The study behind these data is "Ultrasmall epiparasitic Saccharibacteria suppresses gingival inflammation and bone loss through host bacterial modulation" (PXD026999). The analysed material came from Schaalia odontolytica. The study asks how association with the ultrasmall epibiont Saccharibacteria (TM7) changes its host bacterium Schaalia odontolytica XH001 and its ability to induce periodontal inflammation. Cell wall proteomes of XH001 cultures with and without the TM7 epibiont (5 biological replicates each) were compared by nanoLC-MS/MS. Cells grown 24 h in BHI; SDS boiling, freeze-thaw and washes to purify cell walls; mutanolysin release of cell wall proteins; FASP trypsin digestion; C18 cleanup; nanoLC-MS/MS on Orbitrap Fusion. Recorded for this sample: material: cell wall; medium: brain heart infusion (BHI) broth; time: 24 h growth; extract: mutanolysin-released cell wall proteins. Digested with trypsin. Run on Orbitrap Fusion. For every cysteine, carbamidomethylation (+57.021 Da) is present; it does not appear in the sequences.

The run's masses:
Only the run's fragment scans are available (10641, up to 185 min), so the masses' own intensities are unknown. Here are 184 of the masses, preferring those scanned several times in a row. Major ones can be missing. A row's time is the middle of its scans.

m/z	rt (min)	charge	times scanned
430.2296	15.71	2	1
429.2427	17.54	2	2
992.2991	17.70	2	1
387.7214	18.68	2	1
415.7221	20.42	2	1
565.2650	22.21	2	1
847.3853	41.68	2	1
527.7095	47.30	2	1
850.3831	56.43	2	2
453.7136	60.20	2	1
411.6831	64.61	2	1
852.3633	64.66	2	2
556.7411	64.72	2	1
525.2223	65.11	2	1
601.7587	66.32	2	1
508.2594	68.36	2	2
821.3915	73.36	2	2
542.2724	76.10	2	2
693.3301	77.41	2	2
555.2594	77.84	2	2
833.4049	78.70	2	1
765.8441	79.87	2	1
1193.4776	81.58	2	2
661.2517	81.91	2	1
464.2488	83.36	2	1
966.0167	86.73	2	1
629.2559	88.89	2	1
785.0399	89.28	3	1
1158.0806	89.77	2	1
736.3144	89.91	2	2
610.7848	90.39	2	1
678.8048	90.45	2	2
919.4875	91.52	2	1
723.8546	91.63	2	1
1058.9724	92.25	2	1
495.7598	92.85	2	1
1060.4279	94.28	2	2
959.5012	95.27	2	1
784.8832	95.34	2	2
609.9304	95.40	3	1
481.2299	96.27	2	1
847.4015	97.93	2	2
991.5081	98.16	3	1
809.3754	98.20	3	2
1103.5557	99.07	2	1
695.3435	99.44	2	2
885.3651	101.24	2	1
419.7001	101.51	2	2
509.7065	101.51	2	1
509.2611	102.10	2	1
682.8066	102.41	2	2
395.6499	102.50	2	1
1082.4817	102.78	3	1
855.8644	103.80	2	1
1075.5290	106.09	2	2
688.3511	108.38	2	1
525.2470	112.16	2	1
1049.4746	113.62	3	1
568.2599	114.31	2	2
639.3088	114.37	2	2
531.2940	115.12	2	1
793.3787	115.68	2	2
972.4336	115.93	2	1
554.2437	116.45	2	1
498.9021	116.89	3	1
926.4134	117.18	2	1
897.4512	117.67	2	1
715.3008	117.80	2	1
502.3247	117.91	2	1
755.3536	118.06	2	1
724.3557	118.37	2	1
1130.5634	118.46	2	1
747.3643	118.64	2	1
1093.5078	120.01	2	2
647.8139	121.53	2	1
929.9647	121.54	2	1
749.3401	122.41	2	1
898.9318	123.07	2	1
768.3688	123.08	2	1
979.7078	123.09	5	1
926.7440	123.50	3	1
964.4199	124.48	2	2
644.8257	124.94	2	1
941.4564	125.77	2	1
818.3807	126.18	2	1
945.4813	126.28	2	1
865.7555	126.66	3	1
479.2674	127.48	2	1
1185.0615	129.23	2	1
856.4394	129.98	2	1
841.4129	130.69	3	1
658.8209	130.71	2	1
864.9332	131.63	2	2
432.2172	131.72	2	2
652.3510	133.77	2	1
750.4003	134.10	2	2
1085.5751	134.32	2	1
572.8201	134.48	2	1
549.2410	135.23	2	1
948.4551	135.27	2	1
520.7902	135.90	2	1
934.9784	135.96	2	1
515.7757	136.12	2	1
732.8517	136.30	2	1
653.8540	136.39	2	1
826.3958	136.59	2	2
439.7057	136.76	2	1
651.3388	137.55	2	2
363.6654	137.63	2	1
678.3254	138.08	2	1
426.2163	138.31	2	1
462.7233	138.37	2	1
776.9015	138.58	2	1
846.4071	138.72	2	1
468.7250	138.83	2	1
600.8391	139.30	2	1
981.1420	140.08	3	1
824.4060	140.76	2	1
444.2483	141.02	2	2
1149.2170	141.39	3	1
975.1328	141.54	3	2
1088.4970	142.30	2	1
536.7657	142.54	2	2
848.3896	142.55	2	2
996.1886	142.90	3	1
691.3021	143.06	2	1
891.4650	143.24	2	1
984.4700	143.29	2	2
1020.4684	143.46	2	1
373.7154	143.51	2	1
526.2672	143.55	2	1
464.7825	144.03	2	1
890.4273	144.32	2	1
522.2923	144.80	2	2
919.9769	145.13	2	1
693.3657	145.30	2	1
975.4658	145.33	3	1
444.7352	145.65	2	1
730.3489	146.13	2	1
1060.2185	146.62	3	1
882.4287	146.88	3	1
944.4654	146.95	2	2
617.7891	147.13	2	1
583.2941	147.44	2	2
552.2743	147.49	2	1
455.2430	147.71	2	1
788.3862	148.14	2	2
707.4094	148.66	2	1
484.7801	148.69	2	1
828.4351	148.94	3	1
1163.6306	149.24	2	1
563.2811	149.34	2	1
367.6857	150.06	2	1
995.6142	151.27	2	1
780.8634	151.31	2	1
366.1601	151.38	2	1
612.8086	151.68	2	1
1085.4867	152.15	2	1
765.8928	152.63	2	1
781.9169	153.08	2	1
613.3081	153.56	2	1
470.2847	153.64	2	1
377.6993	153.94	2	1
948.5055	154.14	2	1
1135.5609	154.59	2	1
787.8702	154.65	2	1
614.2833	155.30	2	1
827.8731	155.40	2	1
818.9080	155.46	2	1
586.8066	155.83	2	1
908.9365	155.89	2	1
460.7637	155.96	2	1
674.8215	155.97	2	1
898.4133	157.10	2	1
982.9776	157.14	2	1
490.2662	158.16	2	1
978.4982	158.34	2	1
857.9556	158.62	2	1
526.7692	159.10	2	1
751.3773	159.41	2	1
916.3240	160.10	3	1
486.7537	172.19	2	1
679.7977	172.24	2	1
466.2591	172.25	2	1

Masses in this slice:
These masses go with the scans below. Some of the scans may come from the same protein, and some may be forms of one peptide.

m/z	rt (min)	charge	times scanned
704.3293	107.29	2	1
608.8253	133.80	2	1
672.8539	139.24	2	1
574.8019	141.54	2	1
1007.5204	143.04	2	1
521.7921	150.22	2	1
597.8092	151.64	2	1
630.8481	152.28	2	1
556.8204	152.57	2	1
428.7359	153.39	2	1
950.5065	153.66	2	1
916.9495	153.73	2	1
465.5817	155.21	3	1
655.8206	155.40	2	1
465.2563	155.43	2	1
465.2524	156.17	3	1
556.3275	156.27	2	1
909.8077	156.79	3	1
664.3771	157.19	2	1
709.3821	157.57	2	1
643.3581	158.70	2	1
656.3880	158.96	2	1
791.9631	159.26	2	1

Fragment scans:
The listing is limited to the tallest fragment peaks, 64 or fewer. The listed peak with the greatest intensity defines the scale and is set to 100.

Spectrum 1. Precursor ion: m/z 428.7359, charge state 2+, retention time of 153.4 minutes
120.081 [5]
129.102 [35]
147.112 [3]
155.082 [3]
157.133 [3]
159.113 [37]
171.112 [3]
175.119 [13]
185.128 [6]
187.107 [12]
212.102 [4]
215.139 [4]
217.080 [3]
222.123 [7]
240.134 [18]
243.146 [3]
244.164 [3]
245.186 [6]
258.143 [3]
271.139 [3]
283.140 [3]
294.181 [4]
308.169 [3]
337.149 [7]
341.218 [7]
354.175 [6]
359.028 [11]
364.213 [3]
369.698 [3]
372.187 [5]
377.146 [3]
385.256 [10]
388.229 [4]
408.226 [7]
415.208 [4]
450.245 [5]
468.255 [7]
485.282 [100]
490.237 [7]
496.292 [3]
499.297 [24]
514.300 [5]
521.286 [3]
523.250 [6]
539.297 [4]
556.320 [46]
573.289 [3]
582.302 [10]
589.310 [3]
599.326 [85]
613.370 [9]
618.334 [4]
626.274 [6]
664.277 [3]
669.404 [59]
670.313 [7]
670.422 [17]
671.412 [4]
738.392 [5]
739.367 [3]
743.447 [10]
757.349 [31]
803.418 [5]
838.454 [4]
Peak identities: 175.119 [y1]; 240.134 [b2-H2O]; 243.146 [y4++]; 258.143 [b2]; 283.140 [b5-H2O++]; 354.175 [b3-H2O]; 364.213 [y6++]; 372.187 [b3]; 388.229 [y3]; 468.255 [y4-NH3]; 485.282 [y4]; 582.302 [y5-NH3]; 599.326 [y5]
Suggested sequence: EKNPNVR
Reliability: 0.98
Protein: Cysteine synthase (cysK, A0A2I1I0L8)

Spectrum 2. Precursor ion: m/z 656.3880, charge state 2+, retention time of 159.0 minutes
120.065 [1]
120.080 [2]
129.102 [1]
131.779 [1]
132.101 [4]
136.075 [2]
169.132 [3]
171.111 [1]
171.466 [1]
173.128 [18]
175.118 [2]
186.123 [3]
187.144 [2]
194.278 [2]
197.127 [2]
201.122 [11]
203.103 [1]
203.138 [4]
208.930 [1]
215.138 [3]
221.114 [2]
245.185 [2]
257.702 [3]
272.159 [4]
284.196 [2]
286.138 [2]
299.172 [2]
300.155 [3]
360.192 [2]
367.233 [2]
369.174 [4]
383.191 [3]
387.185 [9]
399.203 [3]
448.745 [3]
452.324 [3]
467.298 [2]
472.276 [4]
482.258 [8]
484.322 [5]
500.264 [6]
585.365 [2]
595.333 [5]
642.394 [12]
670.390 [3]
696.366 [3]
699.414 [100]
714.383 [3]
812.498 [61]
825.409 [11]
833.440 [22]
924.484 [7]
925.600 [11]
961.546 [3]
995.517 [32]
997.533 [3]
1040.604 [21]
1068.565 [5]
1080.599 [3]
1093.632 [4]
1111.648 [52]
Peak identities: 171.111 [int. VA]; 173.128 [a2]; 175.118 [y1]; 201.122 [b2]; 272.159 [b3]; 284.196 [int. LIG]; 286.138 [int. VAD]; 300.155 [int. ADL]; 369.174 [b4-H2O]; 387.185 [b4]; 467.298 [y4-NH3]; 472.276 [a5]; 482.258 [b5-H2O]; 484.322 [y4]; 500.264 [b5]; 585.365 [y5]; 595.333 [b6-H2O]; 642.394 [y6]; 699.414 [y7]; 812.498 [y8]; 1040.604 [y10]; 1093.632 [y11-H2O]; 1111.648 [y11]
Suggested sequence: TVADLIGGTPLVR
Reliability: 0.99
Protein: Cysteine synthase (cysK, A0A2I1I0L8)

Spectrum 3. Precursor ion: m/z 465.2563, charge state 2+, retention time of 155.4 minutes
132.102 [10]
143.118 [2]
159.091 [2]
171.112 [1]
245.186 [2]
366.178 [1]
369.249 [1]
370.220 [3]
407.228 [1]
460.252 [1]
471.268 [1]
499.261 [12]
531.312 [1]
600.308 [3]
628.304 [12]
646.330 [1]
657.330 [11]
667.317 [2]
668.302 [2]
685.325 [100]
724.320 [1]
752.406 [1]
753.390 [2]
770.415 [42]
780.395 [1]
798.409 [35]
Peak identities: 132.102 [y1]; 143.118 [int. GL-CO]; 171.112 [int. GL]; 245.186 [y2]; 370.220 [b4]; 471.268 [a5]; 499.261 [b5]; 600.308 [a6]; 628.304 [b6]; 657.330 [a7]; 667.317 [b7-H2O]; 668.302 [b7-NH3]; 685.325 [b7]; 770.415 [a8]; 780.395 [b8-H2O]; 798.409 [b8]
Suggested sequence: RAAAEEGLL
Reliability: 0.99
Protein: Cysteine synthase (cysK, A0A2I1I0L8)

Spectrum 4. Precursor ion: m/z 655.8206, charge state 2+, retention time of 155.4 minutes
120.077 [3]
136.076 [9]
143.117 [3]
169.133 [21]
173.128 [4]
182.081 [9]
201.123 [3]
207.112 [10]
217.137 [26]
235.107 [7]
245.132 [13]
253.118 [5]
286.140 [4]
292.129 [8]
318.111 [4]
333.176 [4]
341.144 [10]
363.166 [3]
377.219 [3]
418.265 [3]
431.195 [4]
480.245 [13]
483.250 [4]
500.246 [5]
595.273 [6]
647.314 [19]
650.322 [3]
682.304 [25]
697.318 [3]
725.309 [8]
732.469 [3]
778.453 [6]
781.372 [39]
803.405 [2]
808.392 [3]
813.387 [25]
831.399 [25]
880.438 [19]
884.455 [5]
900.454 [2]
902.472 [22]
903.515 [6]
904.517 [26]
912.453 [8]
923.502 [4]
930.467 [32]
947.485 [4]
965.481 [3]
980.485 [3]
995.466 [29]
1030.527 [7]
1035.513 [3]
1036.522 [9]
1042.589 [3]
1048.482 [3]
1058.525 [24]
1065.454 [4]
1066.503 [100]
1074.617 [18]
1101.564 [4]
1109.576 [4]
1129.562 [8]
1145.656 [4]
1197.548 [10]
Peak identities: 217.137 [a2]; 245.132 [b2]; 286.140 [int. ADV]; 318.111 [int. MAD]; 333.176 [y3]; 431.195 [b4]; 480.245 [y4]; 595.273 [y5]; 682.304 [y6]; 781.372 [y7]; 813.387 [b8-H2O]; 880.438 [y8]; 995.466 [y9]; 1066.503 [y10]; 1197.548 [y11]
Suggested sequence: LMADVVSDFGEK
Reliability: 0.99
Protein: Heptaprenyl diphosphate synthase component 2 (hepT, A0A2X0U3S2)

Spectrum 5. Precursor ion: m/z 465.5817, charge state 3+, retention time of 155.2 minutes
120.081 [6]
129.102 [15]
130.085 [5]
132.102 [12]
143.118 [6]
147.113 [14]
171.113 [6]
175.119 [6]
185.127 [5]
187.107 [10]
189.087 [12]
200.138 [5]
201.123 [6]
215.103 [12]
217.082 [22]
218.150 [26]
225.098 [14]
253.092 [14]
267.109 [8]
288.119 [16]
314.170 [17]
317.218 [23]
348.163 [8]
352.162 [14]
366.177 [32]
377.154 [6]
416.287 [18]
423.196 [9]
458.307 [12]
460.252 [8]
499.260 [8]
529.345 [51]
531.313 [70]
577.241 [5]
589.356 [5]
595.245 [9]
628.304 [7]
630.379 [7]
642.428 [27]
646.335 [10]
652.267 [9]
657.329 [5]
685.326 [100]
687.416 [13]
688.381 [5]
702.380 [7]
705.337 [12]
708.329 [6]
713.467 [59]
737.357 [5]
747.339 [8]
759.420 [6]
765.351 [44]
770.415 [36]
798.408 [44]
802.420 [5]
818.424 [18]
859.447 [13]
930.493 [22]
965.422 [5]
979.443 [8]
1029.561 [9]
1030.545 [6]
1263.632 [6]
Peak identities: 129.102 [y1-H2O]; 130.085 [y1-NH3]; 147.113 [y1]; 200.138 [y2-H2O]; 201.123 [a2]; 218.150 [y2]; 314.170 [int. VDV]; 317.218 [y3]; 348.163 [b3-H2O]; 352.162 [int. N[Deamidated]HV]; 366.177 [b3]; 416.287 [y4]; 423.196 [int. N[Deamidated]HVA]; 531.313 [y5]; 630.379 [y6]; 708.329 [b7]; 737.357 [a8]; 747.339 [b8-H2O]; 765.351 [b8]; 802.420 [y8]; 859.447 [y9]; 930.493 [y10]; 979.443 [b10]; 1029.561 [y11]; 1263.632 [y13-H2O]
Suggested sequence: IN[Deamidated]HVAGDGVDVVAK
Reliability: 0.95
Protein: Cysteine synthase (cysK, A0A2I1I0L8)

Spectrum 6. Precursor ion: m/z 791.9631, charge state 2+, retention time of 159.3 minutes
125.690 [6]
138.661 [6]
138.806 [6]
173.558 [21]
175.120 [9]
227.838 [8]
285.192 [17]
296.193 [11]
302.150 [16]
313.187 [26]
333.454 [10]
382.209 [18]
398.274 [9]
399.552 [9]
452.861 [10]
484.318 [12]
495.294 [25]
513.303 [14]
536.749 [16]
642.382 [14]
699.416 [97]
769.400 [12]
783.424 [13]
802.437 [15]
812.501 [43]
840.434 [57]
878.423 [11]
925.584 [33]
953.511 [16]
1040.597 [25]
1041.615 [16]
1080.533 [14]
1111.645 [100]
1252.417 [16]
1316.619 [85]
Relative to scan 2, this peptide measures about 271.15 Da heavier. Recurring here: scan 2's y1, y4, y6, y7, y8, y10 and y11.
Peak identities: 175.120 [y1]; 484.318 [y4]; 642.382 [y6]; 699.416 [y7]; 812.501 [y8]; 925.584 [y9]; 1040.597 [y10]; 1111.645 [y11]
Suggested sequence: IASTVADLIGGTPLVR
Reliability: 0.99
Protein: Cysteine synthase (cysK, A0A2I1I0L8)

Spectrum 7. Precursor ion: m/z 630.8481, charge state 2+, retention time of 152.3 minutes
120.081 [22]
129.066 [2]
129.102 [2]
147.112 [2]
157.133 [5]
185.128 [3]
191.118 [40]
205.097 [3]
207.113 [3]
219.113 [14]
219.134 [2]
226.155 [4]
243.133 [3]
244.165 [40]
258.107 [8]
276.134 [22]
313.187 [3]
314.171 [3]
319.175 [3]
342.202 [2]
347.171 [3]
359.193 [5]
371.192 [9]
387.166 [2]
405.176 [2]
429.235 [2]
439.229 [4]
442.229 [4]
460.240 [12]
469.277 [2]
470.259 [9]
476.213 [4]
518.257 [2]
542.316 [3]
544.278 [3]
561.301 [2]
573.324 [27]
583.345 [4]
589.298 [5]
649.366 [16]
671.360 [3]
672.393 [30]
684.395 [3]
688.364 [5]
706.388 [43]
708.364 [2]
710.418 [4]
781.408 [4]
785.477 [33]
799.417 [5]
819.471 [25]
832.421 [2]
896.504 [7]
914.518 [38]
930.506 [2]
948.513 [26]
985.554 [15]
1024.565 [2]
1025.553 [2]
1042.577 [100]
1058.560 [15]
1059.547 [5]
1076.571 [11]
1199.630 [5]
Peak identities: 120.081 [imm(F)]; 129.066 [int. GA]; 129.102 [y1-H2O]; 147.112 [y1]; 191.118 [a2]; 205.097 [int. FG]; 219.113 [b2]; 226.155 [y2-H2O]; 243.133 [int. EL]; 244.165 [y2]; 258.107 [int. GAE]; 276.134 [b3]; 314.171 [int. AEL]; 319.175 [a4]; 342.202 [int. ELV]; 347.171 [b4]; 359.193 [y3]; 371.192 [int. GAEL]; 405.176 [int. FGAE]; 429.235 [int. VLTD]; 442.229 [y4-H2O]; 460.240 [y4]; 476.213 [b5]; 561.301 [a6]; 573.324 [y5]; 589.298 [b6]; 672.393 [y6]; 688.364 [b7]; 785.477 [y7]; 896.504 [y8-H2O]; 914.518 [y8]; 985.554 [y9]; 1024.565 [y10-H2O]; 1025.553 [y10-NH3]; 1042.577 [y10]
Suggested sequence: AFGAELVLTDPK
Reliability: 0.99
Protein: Cysteine synthase (cysK, A0A2I1I0L8)

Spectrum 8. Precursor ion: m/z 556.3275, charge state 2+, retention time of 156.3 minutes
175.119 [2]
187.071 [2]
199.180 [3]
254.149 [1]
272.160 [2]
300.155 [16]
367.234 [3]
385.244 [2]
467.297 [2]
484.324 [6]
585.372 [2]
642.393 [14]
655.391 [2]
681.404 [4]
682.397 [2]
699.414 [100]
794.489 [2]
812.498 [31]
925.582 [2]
Relative to scan 2, this peptide measures about 200.12 Da lighter. Shared peaks include that scan's y1, y4, y5, y6, y7 and y8.
Peak identities: 175.119 [y1]; 187.071 [b2]; 272.160 [a3]; 300.155 [b3]; 467.297 [y4-NH3]; 484.324 [y4]; 585.372 [y5]; 642.393 [y6]; 681.404 [y7-H2O]; 699.414 [y7]; 794.489 [y8-H2O]; 812.498 [y8]; 925.582 [y9]
Suggested sequence: ADLIGGTPLVR
Reliability: 0.99
Protein: Cysteine synthase (cysK, A0A2I1I0L8)

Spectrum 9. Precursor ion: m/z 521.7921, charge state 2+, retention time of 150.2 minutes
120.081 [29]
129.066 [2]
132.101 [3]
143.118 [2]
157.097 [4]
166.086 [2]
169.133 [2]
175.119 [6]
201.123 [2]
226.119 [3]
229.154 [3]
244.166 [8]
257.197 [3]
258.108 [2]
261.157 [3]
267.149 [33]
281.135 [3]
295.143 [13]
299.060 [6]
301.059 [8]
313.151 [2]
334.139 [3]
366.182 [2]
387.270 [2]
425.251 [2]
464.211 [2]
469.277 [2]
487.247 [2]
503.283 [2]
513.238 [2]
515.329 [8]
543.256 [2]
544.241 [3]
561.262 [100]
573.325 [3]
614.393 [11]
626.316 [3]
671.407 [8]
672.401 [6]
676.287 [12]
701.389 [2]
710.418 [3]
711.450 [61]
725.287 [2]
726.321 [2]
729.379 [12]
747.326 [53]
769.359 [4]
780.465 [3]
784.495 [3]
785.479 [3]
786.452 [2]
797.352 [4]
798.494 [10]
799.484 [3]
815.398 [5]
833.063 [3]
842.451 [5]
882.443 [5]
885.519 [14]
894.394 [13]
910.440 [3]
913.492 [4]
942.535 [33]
Peak identities: 129.066 [b2]; 244.166 [y2]; 258.108 [b3]; 573.325 [y5]; 672.401 [y6]; 785.479 [y7]
Suggested sequence: GAELVLTDPK
Reliability: 0.45
Other contenders: something unlisted 0.55
Protein: Cysteine synthase (cysK, A0A2I1I0L8), if the peptide is right

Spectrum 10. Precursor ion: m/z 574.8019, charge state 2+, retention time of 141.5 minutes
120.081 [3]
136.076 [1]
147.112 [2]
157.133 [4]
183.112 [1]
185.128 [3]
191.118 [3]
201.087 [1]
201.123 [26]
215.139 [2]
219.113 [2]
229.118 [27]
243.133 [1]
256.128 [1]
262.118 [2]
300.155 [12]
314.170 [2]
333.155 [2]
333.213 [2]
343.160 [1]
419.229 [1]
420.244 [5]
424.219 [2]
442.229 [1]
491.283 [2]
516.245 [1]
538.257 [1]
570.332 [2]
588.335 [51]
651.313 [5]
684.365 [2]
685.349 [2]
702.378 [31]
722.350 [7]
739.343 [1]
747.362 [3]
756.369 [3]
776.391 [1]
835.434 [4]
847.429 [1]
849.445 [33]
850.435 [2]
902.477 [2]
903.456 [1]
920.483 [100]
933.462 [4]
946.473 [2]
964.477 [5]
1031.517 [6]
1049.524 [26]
Peak identities: 120.081 [imm(F)]; 147.112 [y1]; 191.118 [int. AF-CO]; 201.087 [int. EA]; 201.123 [a2]; 219.113 [int. AF]; 229.118 [b2]; 256.128 [int. PAS]; 262.118 [int. FN]; 300.155 [b3]; 333.155 [int. AFN]; 333.213 [y3]; 343.160 [int. PASS]; 420.244 [y4]; 442.229 [int. PASSV]; 491.283 [y5]; 588.335 [y6]; 684.365 [y7-H2O]; 685.349 [y7-NH3]; 702.378 [y7]; 849.445 [y8]; 902.477 [y9-H2O]; 903.456 [y9-NH3]; 920.483 [y9]; 1031.517 [y10-H2O]; 1049.524 [y10]
Suggested sequence: VEAFNPASSVK
Reliability: 0.99
Protein: Cysteine synthase (cysK, A0A2I1I0L8)

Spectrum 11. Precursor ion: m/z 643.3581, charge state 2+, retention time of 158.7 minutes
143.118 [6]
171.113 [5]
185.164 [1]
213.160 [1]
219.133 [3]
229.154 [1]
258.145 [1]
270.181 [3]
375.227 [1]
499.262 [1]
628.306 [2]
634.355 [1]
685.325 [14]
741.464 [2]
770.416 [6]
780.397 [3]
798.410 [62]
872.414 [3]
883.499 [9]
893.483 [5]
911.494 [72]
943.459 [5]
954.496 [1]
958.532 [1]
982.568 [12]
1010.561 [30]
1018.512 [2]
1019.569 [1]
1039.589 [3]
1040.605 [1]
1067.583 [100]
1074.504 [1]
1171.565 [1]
Against scan 3, this peptide measures about 356.20 Da heavier. Shared peaks include that scan's b5, b6, b7 and b8.
Peak identities: 143.118 [int. GL-CO]; 171.113 [int. GL]; 185.164 [int. LV-CO]; 213.160 [int. LV]; 219.133 [y2]; 258.145 [y3-H2O]; 270.181 [int. LVG]; 375.227 [y4]; 499.262 [b5]; 628.306 [b6]; 634.355 [p-H2O++]; 685.325 [b7]; 770.416 [a8]; 780.397 [b8-H2O]; 798.410 [b8]; 883.499 [a9]; 893.483 [b9-H2O]; 911.494 [b9]; 982.568 [a10]; 1010.561 [b10]; 1039.589 [a11]; 1067.583 [b11]
Suggested sequence: RAAAEEGLLVGIS
Reliability: 0.99
Protein: Cysteine synthase (cysK, A0A2I1I0L8)

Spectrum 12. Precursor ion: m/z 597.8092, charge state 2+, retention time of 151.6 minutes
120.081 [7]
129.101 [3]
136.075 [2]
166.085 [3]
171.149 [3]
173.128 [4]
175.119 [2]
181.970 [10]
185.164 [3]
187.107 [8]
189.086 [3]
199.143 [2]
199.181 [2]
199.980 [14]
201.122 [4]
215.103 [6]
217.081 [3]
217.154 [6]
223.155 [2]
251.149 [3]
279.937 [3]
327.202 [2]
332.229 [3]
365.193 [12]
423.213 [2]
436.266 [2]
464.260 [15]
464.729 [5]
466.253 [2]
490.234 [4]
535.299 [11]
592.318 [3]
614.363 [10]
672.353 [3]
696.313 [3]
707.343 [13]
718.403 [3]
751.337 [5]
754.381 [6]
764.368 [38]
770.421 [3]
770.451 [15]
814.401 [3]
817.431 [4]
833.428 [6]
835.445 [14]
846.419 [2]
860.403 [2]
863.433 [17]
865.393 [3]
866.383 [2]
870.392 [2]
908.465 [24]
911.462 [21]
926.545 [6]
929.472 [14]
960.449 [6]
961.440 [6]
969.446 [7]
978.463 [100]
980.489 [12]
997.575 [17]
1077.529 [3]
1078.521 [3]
Peak identities: 187.107 [int. VD-CO]; 199.143 [y2-H2O]; 215.103 [int. VD]; 217.154 [y2]; 365.193 [b3]; 423.213 [b9-H2O++]; 436.266 [a4]; 464.260 [b4]; 535.299 [b5]; 592.318 [b6]; 707.343 [b7]; 764.368 [b8]; 835.445 [a9]; 863.433 [b9]; 960.449 [b10-H2O]; 961.440 [b10-NH3]; 978.463 [b10]; 1077.529 [b11]
Suggested sequence: INHVAGDGVDVV
Reliability: 0.99
Protein: Cysteine synthase (cysK, A0A2I1I0L8)

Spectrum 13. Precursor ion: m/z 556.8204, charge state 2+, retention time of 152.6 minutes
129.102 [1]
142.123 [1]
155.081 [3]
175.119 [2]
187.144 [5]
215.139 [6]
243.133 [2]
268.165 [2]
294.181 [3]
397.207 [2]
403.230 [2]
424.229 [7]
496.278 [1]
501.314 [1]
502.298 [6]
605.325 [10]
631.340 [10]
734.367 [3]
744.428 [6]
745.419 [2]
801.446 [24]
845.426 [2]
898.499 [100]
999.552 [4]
Peak identities: 155.081 [int. PG]; 175.119 [y1]; 187.144 [a2]; 215.139 [b2]; 243.133 [int. LE]; 268.165 [int. PGL]; 294.181 [b3-H2O]; 397.207 [int. PGLE]; 403.230 [y3]; 496.278 [int. PGLEV]; 502.298 [y4]; 631.340 [y5]; 744.428 [y6]; 801.446 [y7]; 898.499 [y8]; 999.552 [y9]
Suggested sequence: ITPGLEVVER
Reliability: 0.99
Protein: Heptaprenyl diphosphate synthase component 2 (hepT, A0A2X0U3S2)

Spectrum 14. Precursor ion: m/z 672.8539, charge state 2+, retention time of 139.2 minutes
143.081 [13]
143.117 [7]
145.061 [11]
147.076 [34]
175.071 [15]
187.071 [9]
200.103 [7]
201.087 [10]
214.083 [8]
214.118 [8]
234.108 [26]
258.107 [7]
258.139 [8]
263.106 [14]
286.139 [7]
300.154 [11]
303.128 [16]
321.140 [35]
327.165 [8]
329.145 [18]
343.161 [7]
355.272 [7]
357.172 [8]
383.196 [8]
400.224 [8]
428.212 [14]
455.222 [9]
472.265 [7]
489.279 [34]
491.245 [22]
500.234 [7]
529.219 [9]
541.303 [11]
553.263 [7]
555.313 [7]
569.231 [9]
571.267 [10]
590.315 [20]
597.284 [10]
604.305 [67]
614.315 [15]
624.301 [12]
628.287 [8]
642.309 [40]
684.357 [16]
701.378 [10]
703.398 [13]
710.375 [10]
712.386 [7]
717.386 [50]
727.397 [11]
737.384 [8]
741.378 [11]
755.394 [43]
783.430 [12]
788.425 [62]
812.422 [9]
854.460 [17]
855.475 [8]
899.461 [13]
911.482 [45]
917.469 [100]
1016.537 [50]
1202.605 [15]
Peak identities: 143.081 [b2]; 147.076 [y2]; 214.118 [b3]; 234.108 [y3]; 300.154 [int. EGL]; 303.128 [y4-H2O]; 321.140 [y4]; 343.161 [b4]; 491.245 [y6]; 529.219 [b6]; 590.315 [y7]; 614.315 [a7]; 624.301 [b7-H2O]; 642.309 [b7]; 703.398 [y8]; 727.397 [a8]; 737.384 [b8-H2O]; 755.394 [b8]; 854.460 [b9]; 911.482 [b10]
Suggested sequence: AAAEEGLLVGISSGA
Reliability: 0.99
Protein: Cysteine synthase (cysK, A0A2I1I0L8)

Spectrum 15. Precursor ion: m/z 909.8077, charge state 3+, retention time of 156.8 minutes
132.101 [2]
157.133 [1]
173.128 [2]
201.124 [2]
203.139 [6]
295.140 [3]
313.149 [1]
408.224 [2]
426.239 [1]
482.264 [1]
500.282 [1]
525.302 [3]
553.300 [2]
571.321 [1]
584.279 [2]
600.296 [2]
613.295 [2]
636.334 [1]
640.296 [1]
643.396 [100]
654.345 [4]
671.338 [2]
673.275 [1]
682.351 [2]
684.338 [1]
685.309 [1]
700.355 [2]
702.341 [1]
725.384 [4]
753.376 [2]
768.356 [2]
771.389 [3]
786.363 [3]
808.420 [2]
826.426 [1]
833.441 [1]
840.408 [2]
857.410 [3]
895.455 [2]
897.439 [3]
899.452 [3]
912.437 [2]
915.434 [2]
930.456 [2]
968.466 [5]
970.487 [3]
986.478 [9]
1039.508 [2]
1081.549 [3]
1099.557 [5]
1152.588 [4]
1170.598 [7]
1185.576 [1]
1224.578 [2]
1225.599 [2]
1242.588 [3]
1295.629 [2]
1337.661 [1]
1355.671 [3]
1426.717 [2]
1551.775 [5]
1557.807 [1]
Peak identities: 132.101 [y1]; 173.128 [a2]; 201.124 [b2]; 203.139 [y2]; 313.149 [int. PGGT]; 482.264 [b5-H2O]; 525.302 [int. PGGTIV]; 553.300 [b6-H2O]; 682.351 [b7-H2O]; 700.355 [b7]; 753.376 [b8-H2O]; 771.389 [b8]; 833.441 [y9]; 840.408 [b9-H2O]; 897.439 [b10-H2O]; 915.434 [b10]; 968.466 [b11-H2O]; 986.478 [b11]; 1081.549 [b12-H2O]; 1099.557 [b12]; 1152.588 [b13-H2O]; 1170.598 [b13]; 1557.807 [y17]
Suggested sequence: SIIDAAEASGALAPGGTIVEATSGNTGIAL
Reliability: 0.90
Protein: Cysteine synthase (cysK, A0A2I1I0L8)

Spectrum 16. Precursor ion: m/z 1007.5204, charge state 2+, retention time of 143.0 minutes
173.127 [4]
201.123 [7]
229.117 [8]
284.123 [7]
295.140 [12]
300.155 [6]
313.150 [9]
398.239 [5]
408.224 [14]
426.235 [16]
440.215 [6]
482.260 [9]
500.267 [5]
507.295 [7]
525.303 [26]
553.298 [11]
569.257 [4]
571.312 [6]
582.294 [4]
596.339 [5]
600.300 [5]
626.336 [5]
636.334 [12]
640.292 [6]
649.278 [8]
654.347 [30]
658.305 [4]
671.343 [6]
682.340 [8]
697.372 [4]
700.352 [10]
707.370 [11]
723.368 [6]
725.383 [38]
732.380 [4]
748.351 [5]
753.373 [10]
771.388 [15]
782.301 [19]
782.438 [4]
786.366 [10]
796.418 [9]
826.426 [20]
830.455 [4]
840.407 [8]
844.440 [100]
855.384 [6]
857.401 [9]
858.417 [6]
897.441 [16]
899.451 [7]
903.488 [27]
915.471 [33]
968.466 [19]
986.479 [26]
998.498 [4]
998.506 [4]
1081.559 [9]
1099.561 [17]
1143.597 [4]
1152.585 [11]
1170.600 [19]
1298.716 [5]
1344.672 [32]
Against scan 15, the neutral mass is about 713.38 Da lighter. Shared peaks include scan 15's b2, b7, b8, b11, b12 and b13. Shifted by that mass: that scan's y17 to 844.440 (y9 here).
Peak identities: 173.127 [a2]; 201.123 [b2]; 229.117 [int. ID]; 300.155 [int. IDA]; 313.150 [int. PGGT]; 426.235 [int. PGGTI]; 482.260 [b5-H2O]; 500.267 [b5]; 525.303 [int. PGGTIV]; 553.298 [b6-H2O]; 571.312 [b6]; 682.340 [b7-H2O]; 700.352 [b7]; 753.373 [b8-H2O]; 771.388 [b8]; 826.426 [y9-H2O]; 840.407 [b9-H2O]; 844.440 [y9]; 858.417 [b9]; 897.441 [b10-H2O]; 915.471 [y10]; 968.466 [b11-H2O]; 986.479 [b11]; 998.506 [p-H2O++]; 1081.559 [b12-H2O]; 1099.561 [b12]; 1152.585 [b13-H2O]; 1170.600 [b13]
Suggested sequence: SIIDAAEASGALAPGGTIVEAT
Reliability: 0.90
Protein: Cysteine synthase (cysK, A0A2I1I0L8)

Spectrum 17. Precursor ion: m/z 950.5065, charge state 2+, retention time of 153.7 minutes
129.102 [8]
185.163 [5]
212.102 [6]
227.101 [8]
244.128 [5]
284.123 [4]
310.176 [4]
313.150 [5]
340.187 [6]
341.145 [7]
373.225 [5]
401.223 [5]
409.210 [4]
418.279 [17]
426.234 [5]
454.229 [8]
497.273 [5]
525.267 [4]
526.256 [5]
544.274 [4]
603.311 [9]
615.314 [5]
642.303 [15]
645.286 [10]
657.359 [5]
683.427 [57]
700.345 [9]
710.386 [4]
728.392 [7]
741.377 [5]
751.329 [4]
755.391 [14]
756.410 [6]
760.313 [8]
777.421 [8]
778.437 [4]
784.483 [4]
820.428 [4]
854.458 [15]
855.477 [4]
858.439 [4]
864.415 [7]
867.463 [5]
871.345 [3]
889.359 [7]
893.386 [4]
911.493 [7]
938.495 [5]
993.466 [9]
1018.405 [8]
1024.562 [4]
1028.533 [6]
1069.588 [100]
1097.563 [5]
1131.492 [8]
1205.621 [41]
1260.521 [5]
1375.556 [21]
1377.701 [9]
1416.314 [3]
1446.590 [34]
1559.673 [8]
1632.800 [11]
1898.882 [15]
Relative to scan 14, this peptide measures about 555.31 Da heavier. Recurring here: that scan's b7, b8 and b9.
Peak identities: 244.128 [y3-H2O]; 642.303 [b7]; 755.391 [b8]; 854.458 [b9]; 1024.562 [b11]; 1028.533 [y13-H2O]
Suggested sequence: AAAEEGLLVGISSGAALAGTAA
Reliability: 0.60
Other contenders: something unlisted 0.40
Protein: Cysteine synthase (cysK, A0A2I1I0L8), if the peptide is right

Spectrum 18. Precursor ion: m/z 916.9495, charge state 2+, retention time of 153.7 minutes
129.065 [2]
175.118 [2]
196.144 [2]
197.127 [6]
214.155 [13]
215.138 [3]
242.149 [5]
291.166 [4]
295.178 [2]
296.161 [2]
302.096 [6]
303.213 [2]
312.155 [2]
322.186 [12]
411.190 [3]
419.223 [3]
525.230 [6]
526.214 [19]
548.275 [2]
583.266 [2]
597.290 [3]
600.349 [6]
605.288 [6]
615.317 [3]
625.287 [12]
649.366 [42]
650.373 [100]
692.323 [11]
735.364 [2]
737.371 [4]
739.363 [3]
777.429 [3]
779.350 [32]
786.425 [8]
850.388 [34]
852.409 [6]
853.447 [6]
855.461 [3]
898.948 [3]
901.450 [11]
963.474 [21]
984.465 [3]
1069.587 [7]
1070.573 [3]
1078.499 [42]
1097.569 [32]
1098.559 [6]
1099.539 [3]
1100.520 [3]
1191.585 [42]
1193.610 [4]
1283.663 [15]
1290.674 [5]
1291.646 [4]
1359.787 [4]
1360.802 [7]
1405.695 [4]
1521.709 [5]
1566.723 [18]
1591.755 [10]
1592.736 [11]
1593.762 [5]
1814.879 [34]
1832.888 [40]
Peak identities: 214.155 [a2]; 242.149 [b2]; 291.166 [y3]; 295.178 [b3-H2O]; 296.161 [b3-NH3]; 302.096 [int. ADD]; 411.190 [b4-NH3]; 419.223 [y4]; 525.230 [b5-H2O]; 526.214 [b5-NH3]; 548.275 [y5]; 605.288 [y6]; 625.287 [b6-NH3]; 692.323 [y7]; 737.371 [b7-H2O]; 779.350 [y8]; 850.388 [y9]; 852.409 [b8-H2O]; 963.474 [y10]; 1078.499 [y11]; 1191.585 [y12]; 1290.674 [y13]; 1405.695 [y14]; 1591.755 [y16]; 1832.888 [p]
Suggested sequence: QIADDVLDLASSGEQSGK
Reliability: 0.99
Protein: Heptaprenyl diphosphate synthase component 2 (hepT, A0A2X0U3S2)

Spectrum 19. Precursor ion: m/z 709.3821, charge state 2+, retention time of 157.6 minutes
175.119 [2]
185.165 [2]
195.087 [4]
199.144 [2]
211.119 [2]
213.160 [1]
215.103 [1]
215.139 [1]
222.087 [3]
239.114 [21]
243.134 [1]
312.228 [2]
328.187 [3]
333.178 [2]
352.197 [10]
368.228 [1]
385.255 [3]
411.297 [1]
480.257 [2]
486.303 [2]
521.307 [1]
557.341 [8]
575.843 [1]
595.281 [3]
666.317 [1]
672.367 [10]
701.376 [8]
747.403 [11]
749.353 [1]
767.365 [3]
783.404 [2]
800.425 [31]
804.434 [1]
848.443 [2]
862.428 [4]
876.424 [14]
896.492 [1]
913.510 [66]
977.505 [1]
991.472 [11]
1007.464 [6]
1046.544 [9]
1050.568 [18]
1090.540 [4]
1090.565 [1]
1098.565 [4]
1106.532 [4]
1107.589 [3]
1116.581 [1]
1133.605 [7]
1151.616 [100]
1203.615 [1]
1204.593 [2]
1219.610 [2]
Peak identities: 175.119 [y1]; 199.144 [b2]; 312.228 [b3]; 411.297 [b4]; 876.424 [y8]; 1007.464 [y9]; 1106.532 [y10]; 1219.610 [y11]
Suggested sequence: VVIVMPASMSVER
Reliability: 0.80
Other contenders: something unlisted 0.20
Protein: Cysteine synthase (cysK, A0A2I1I0L8), if the peptide is right

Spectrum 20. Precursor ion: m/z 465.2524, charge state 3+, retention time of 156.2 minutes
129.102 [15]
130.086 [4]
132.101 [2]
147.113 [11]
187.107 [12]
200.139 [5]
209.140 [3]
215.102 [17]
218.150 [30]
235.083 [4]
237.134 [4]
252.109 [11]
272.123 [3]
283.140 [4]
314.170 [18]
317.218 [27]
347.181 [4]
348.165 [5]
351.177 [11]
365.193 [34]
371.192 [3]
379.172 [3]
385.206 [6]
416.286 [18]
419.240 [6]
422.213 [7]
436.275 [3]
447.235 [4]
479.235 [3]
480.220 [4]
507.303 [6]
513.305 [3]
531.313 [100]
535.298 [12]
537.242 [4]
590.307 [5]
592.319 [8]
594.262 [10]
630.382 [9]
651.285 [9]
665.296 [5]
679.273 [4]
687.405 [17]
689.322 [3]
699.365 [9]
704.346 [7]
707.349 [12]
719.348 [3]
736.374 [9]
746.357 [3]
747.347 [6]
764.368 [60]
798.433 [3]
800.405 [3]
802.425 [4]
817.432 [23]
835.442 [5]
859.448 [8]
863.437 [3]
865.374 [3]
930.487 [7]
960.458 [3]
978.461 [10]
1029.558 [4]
Relative to scan 5, this peptide measures about 0.99 Da lighter. Shared peaks include scan 5's y3, y4, y5, y6, y8, y9, y10 and y11. Moved by the same mass: scan 5's b3 to 365.193, b7 to 707.349, b8 to 764.368, b10 to 978.461.
Peak identities: 129.102 [y1-H2O]; 130.086 [y1-NH3]; 147.113 [y1]; 187.107 [int. VD-CO]; 200.139 [a2]; 209.140 [int. HV-CO]; 215.102 [int. VD]; 218.150 [y2]; 237.134 [int. HV]; 252.109 [int. NH]; 272.123 [int. DGV]; 314.170 [int. VDV]; 317.218 [y3]; 347.181 [b3-H2O]; 348.165 [b3-NH3]; 351.177 [int. NHV]; 365.193 [b3]; 371.192 [int. GVDV]; 385.206 [int. DVVA]; 416.286 [y4]; 422.213 [int. NHVA]; 447.235 [b4-NH3]; 507.303 [a5]; 513.305 [y5-H2O]; 531.313 [y5]; 535.298 [b5]; 592.319 [b6]; 630.382 [y6]; 687.405 [y7]; 707.349 [b7]; 736.374 [a8]; 746.357 [b8-H2O]; 747.347 [b8-NH3]; 764.368 [b8]; 802.425 [y8]; 835.442 [a9]; 859.448 [y9]; 863.437 [b9]; 930.487 [y10]; 960.458 [b10-H2O]; 978.461 [b10]; 1029.558 [y11]
Suggested sequence: INHVAGDGVDVVAK
Reliability: 0.99
Protein: Cysteine synthase (cysK, A0A2I1I0L8)

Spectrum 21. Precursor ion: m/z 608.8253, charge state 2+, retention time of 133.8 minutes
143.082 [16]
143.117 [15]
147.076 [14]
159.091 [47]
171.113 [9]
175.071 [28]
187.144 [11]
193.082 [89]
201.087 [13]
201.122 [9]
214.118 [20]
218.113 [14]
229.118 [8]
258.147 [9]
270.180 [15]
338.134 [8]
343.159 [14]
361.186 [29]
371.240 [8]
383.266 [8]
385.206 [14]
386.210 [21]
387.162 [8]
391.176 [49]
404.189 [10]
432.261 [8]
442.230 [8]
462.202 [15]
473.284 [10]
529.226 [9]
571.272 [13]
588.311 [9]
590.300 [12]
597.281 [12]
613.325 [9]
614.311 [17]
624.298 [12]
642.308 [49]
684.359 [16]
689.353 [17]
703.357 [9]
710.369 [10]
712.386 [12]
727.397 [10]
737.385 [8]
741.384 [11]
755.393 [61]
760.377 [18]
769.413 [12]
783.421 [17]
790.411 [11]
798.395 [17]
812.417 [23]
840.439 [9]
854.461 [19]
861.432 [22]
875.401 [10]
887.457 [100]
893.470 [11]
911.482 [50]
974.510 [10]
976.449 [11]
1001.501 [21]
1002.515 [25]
Compared with scan 14, this peptide measures about 128.06 Da lighter. Shared peaks include that scan's b2, b3, b4, b6, b7, b8, b9 and b10. Moved by the same mass: scan 14's y4 to 193.082 (y2 here).
Peak identities: 143.082 [b2]; 175.071 [y2-H2O]; 193.082 [y2]; 214.118 [b3]; 258.147 [int. GIS]; 270.180 [int. LVG]; 343.159 [b4]; 383.266 [int. GLLV]; 529.226 [b6]; 614.311 [a7]; 624.298 [b7-H2O]; 642.308 [b7]; 727.397 [a8]; 737.385 [b8-H2O]; 755.393 [b8]; 854.461 [b9]; 893.470 [b10-H2O]; 911.482 [b10]
Suggested sequence: AAAEEGLLVGISS
Reliability: 0.99
Protein: Cysteine synthase (cysK, A0A2I1I0L8)

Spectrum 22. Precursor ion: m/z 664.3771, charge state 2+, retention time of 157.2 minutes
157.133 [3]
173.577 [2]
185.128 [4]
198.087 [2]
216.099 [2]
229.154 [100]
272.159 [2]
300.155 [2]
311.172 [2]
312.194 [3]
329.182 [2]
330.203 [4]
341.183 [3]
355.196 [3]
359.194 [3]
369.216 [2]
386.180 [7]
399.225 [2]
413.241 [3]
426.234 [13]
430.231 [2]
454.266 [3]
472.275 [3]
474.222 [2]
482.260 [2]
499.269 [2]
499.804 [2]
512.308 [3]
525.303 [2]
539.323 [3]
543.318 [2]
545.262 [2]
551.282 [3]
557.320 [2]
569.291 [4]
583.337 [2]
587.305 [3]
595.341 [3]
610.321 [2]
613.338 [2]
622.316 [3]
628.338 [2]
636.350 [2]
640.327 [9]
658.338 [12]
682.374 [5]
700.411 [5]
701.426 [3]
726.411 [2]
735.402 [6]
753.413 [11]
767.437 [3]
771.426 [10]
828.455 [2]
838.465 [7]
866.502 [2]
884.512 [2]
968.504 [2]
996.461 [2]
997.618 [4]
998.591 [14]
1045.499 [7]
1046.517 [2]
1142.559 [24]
Peak identities: 157.133 [a2]; 185.128 [b2]; 198.087 [int. GGT-H2O]; 216.099 [int. GGT]; 229.154 [y2]; 272.159 [b3]; 300.155 [int. ADL]; 312.194 [y3-H2O]; 329.182 [int. IGGT]; 330.203 [y3]; 355.196 [b4-H2O]; 359.194 [int. ASTV]; 369.216 [y4-H2O]; 399.225 [int. VADL]; 413.241 [int. ADLI]; 426.234 [y5-H2O]; 454.266 [b5-H2O]; 472.275 [b5]; 525.303 [b6-H2O]; 539.323 [y6-H2O]; 543.318 [b6]; 557.320 [y6]; 640.327 [b7-H2O]; 658.338 [b7]; 753.413 [b8-H2O]; 767.437 [y8-H2O]; 771.426 [b8]; 838.465 [y9-H2O]; 866.502 [b9-H2O]; 884.512 [b9]
Suggested sequence: IASTVADLIGGTPL
Reliability: 0.99
Protein: Cysteine synthase (cysK, A0A2I1I0L8)

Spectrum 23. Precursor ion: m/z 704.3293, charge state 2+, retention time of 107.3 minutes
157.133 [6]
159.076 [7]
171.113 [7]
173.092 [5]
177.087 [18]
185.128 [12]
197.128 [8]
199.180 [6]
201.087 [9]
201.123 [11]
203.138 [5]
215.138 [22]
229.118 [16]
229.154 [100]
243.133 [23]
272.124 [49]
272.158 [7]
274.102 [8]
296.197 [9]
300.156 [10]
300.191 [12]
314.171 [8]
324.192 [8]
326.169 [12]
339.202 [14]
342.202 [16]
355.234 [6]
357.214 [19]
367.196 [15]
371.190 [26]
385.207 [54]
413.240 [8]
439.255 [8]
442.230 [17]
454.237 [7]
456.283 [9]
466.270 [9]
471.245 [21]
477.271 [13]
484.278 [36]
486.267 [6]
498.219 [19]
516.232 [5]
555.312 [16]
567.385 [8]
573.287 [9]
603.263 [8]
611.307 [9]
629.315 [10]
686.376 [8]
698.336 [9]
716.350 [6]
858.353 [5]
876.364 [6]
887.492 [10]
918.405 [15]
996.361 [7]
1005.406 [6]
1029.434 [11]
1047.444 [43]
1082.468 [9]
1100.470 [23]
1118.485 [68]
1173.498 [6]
Peak identities: 159.076 [y2-H2O]; 177.087 [y2]; 215.138 [a2]; 243.133 [b2]; 272.158 [y3-H2O]; 274.102 [int. TGD]; 314.171 [int. EAL]; 326.169 [b3-H2O]; 385.207 [int. EALA]; 498.219 [b5-H2O]; 516.232 [b5]; 611.307 [b6-H2O]; 629.315 [b6]; 698.336 [b7-H2O]; 716.350 [b7]; 918.405 [b9]; 1029.434 [b10-H2O]; 1047.444 [b10]; 1100.470 [b11-H2O]; 1118.485 [b11]
Suggested sequence: ELTGDLSSDEALAS
Reliability: 0.99
Protein: Heptaprenyl diphosphate synthase component 2 (hepT, A0A2X0U3S2)

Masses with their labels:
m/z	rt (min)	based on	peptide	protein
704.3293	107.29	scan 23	ELTGDLSSDEALAS	hepT
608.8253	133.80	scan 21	AAAEEGLLVGISS	cysK
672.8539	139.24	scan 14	AAAEEGLLVGISSGA	cysK
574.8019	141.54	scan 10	VEAFNPASSVK	cysK
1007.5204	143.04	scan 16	SIIDAAEASGALAPGGTIVEAT	cysK
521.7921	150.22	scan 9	GAELVLTDPK (only a guess)	cysK, if the peptide is right
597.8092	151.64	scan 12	INHVAGDGVDVV	cysK
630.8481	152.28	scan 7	AFGAELVLTDPK	cysK
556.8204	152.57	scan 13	ITPGLEVVER	hepT
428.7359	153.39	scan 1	EKNPNVR	cysK
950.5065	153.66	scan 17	AAAEEGLLVGISSGAALAGTAA (uncertain)	cysK, if the peptide is right
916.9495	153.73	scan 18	QIADDVLDLASSGEQSGK	hepT
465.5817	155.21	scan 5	IN[Deamidated]HVAGDGVDVVAK	cysK
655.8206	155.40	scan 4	LMADVVSDFGEK	hepT
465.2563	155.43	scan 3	RAAAEEGLL	cysK
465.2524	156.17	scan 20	INHVAGDGVDVVAK	cysK
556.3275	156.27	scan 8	ADLIGGTPLVR	cysK
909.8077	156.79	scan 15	SIIDAAEASGALAPGGTIVEATSGNTGIAL	cysK
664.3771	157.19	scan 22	IASTVADLIGGTPL	cysK
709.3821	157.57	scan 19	VVIVMPASMSVER (uncertain)	cysK, if the peptide is right
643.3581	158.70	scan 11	RAAAEEGLLVGIS	cysK
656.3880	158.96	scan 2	TVADLIGGTPLVR	cysK
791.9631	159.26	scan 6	IASTVADLIGGTPLVR	cysK

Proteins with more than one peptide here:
- Scans 1, 2, 3, 5, 6, 7, 8, 10, 11, 12, 14, 15, 16, 20, 21 and 22: 15 peptides of Cysteine synthase (cysK, A0A2I1I0L8). These scans cover residues 4-44, 50-79, 108-119, 192-198 and 254-269 of its 310 residues. Scans 9, 17 and 19 may belong here too.
- Scans 4, 13, 18 and 23: 4 peptides of Heptaprenyl diphosphate synthase component 2 (hepT, A0A2X0U3S2). These scans cover residues 17-26, 200-211, 217-234 and 271-284 of its 337 residues.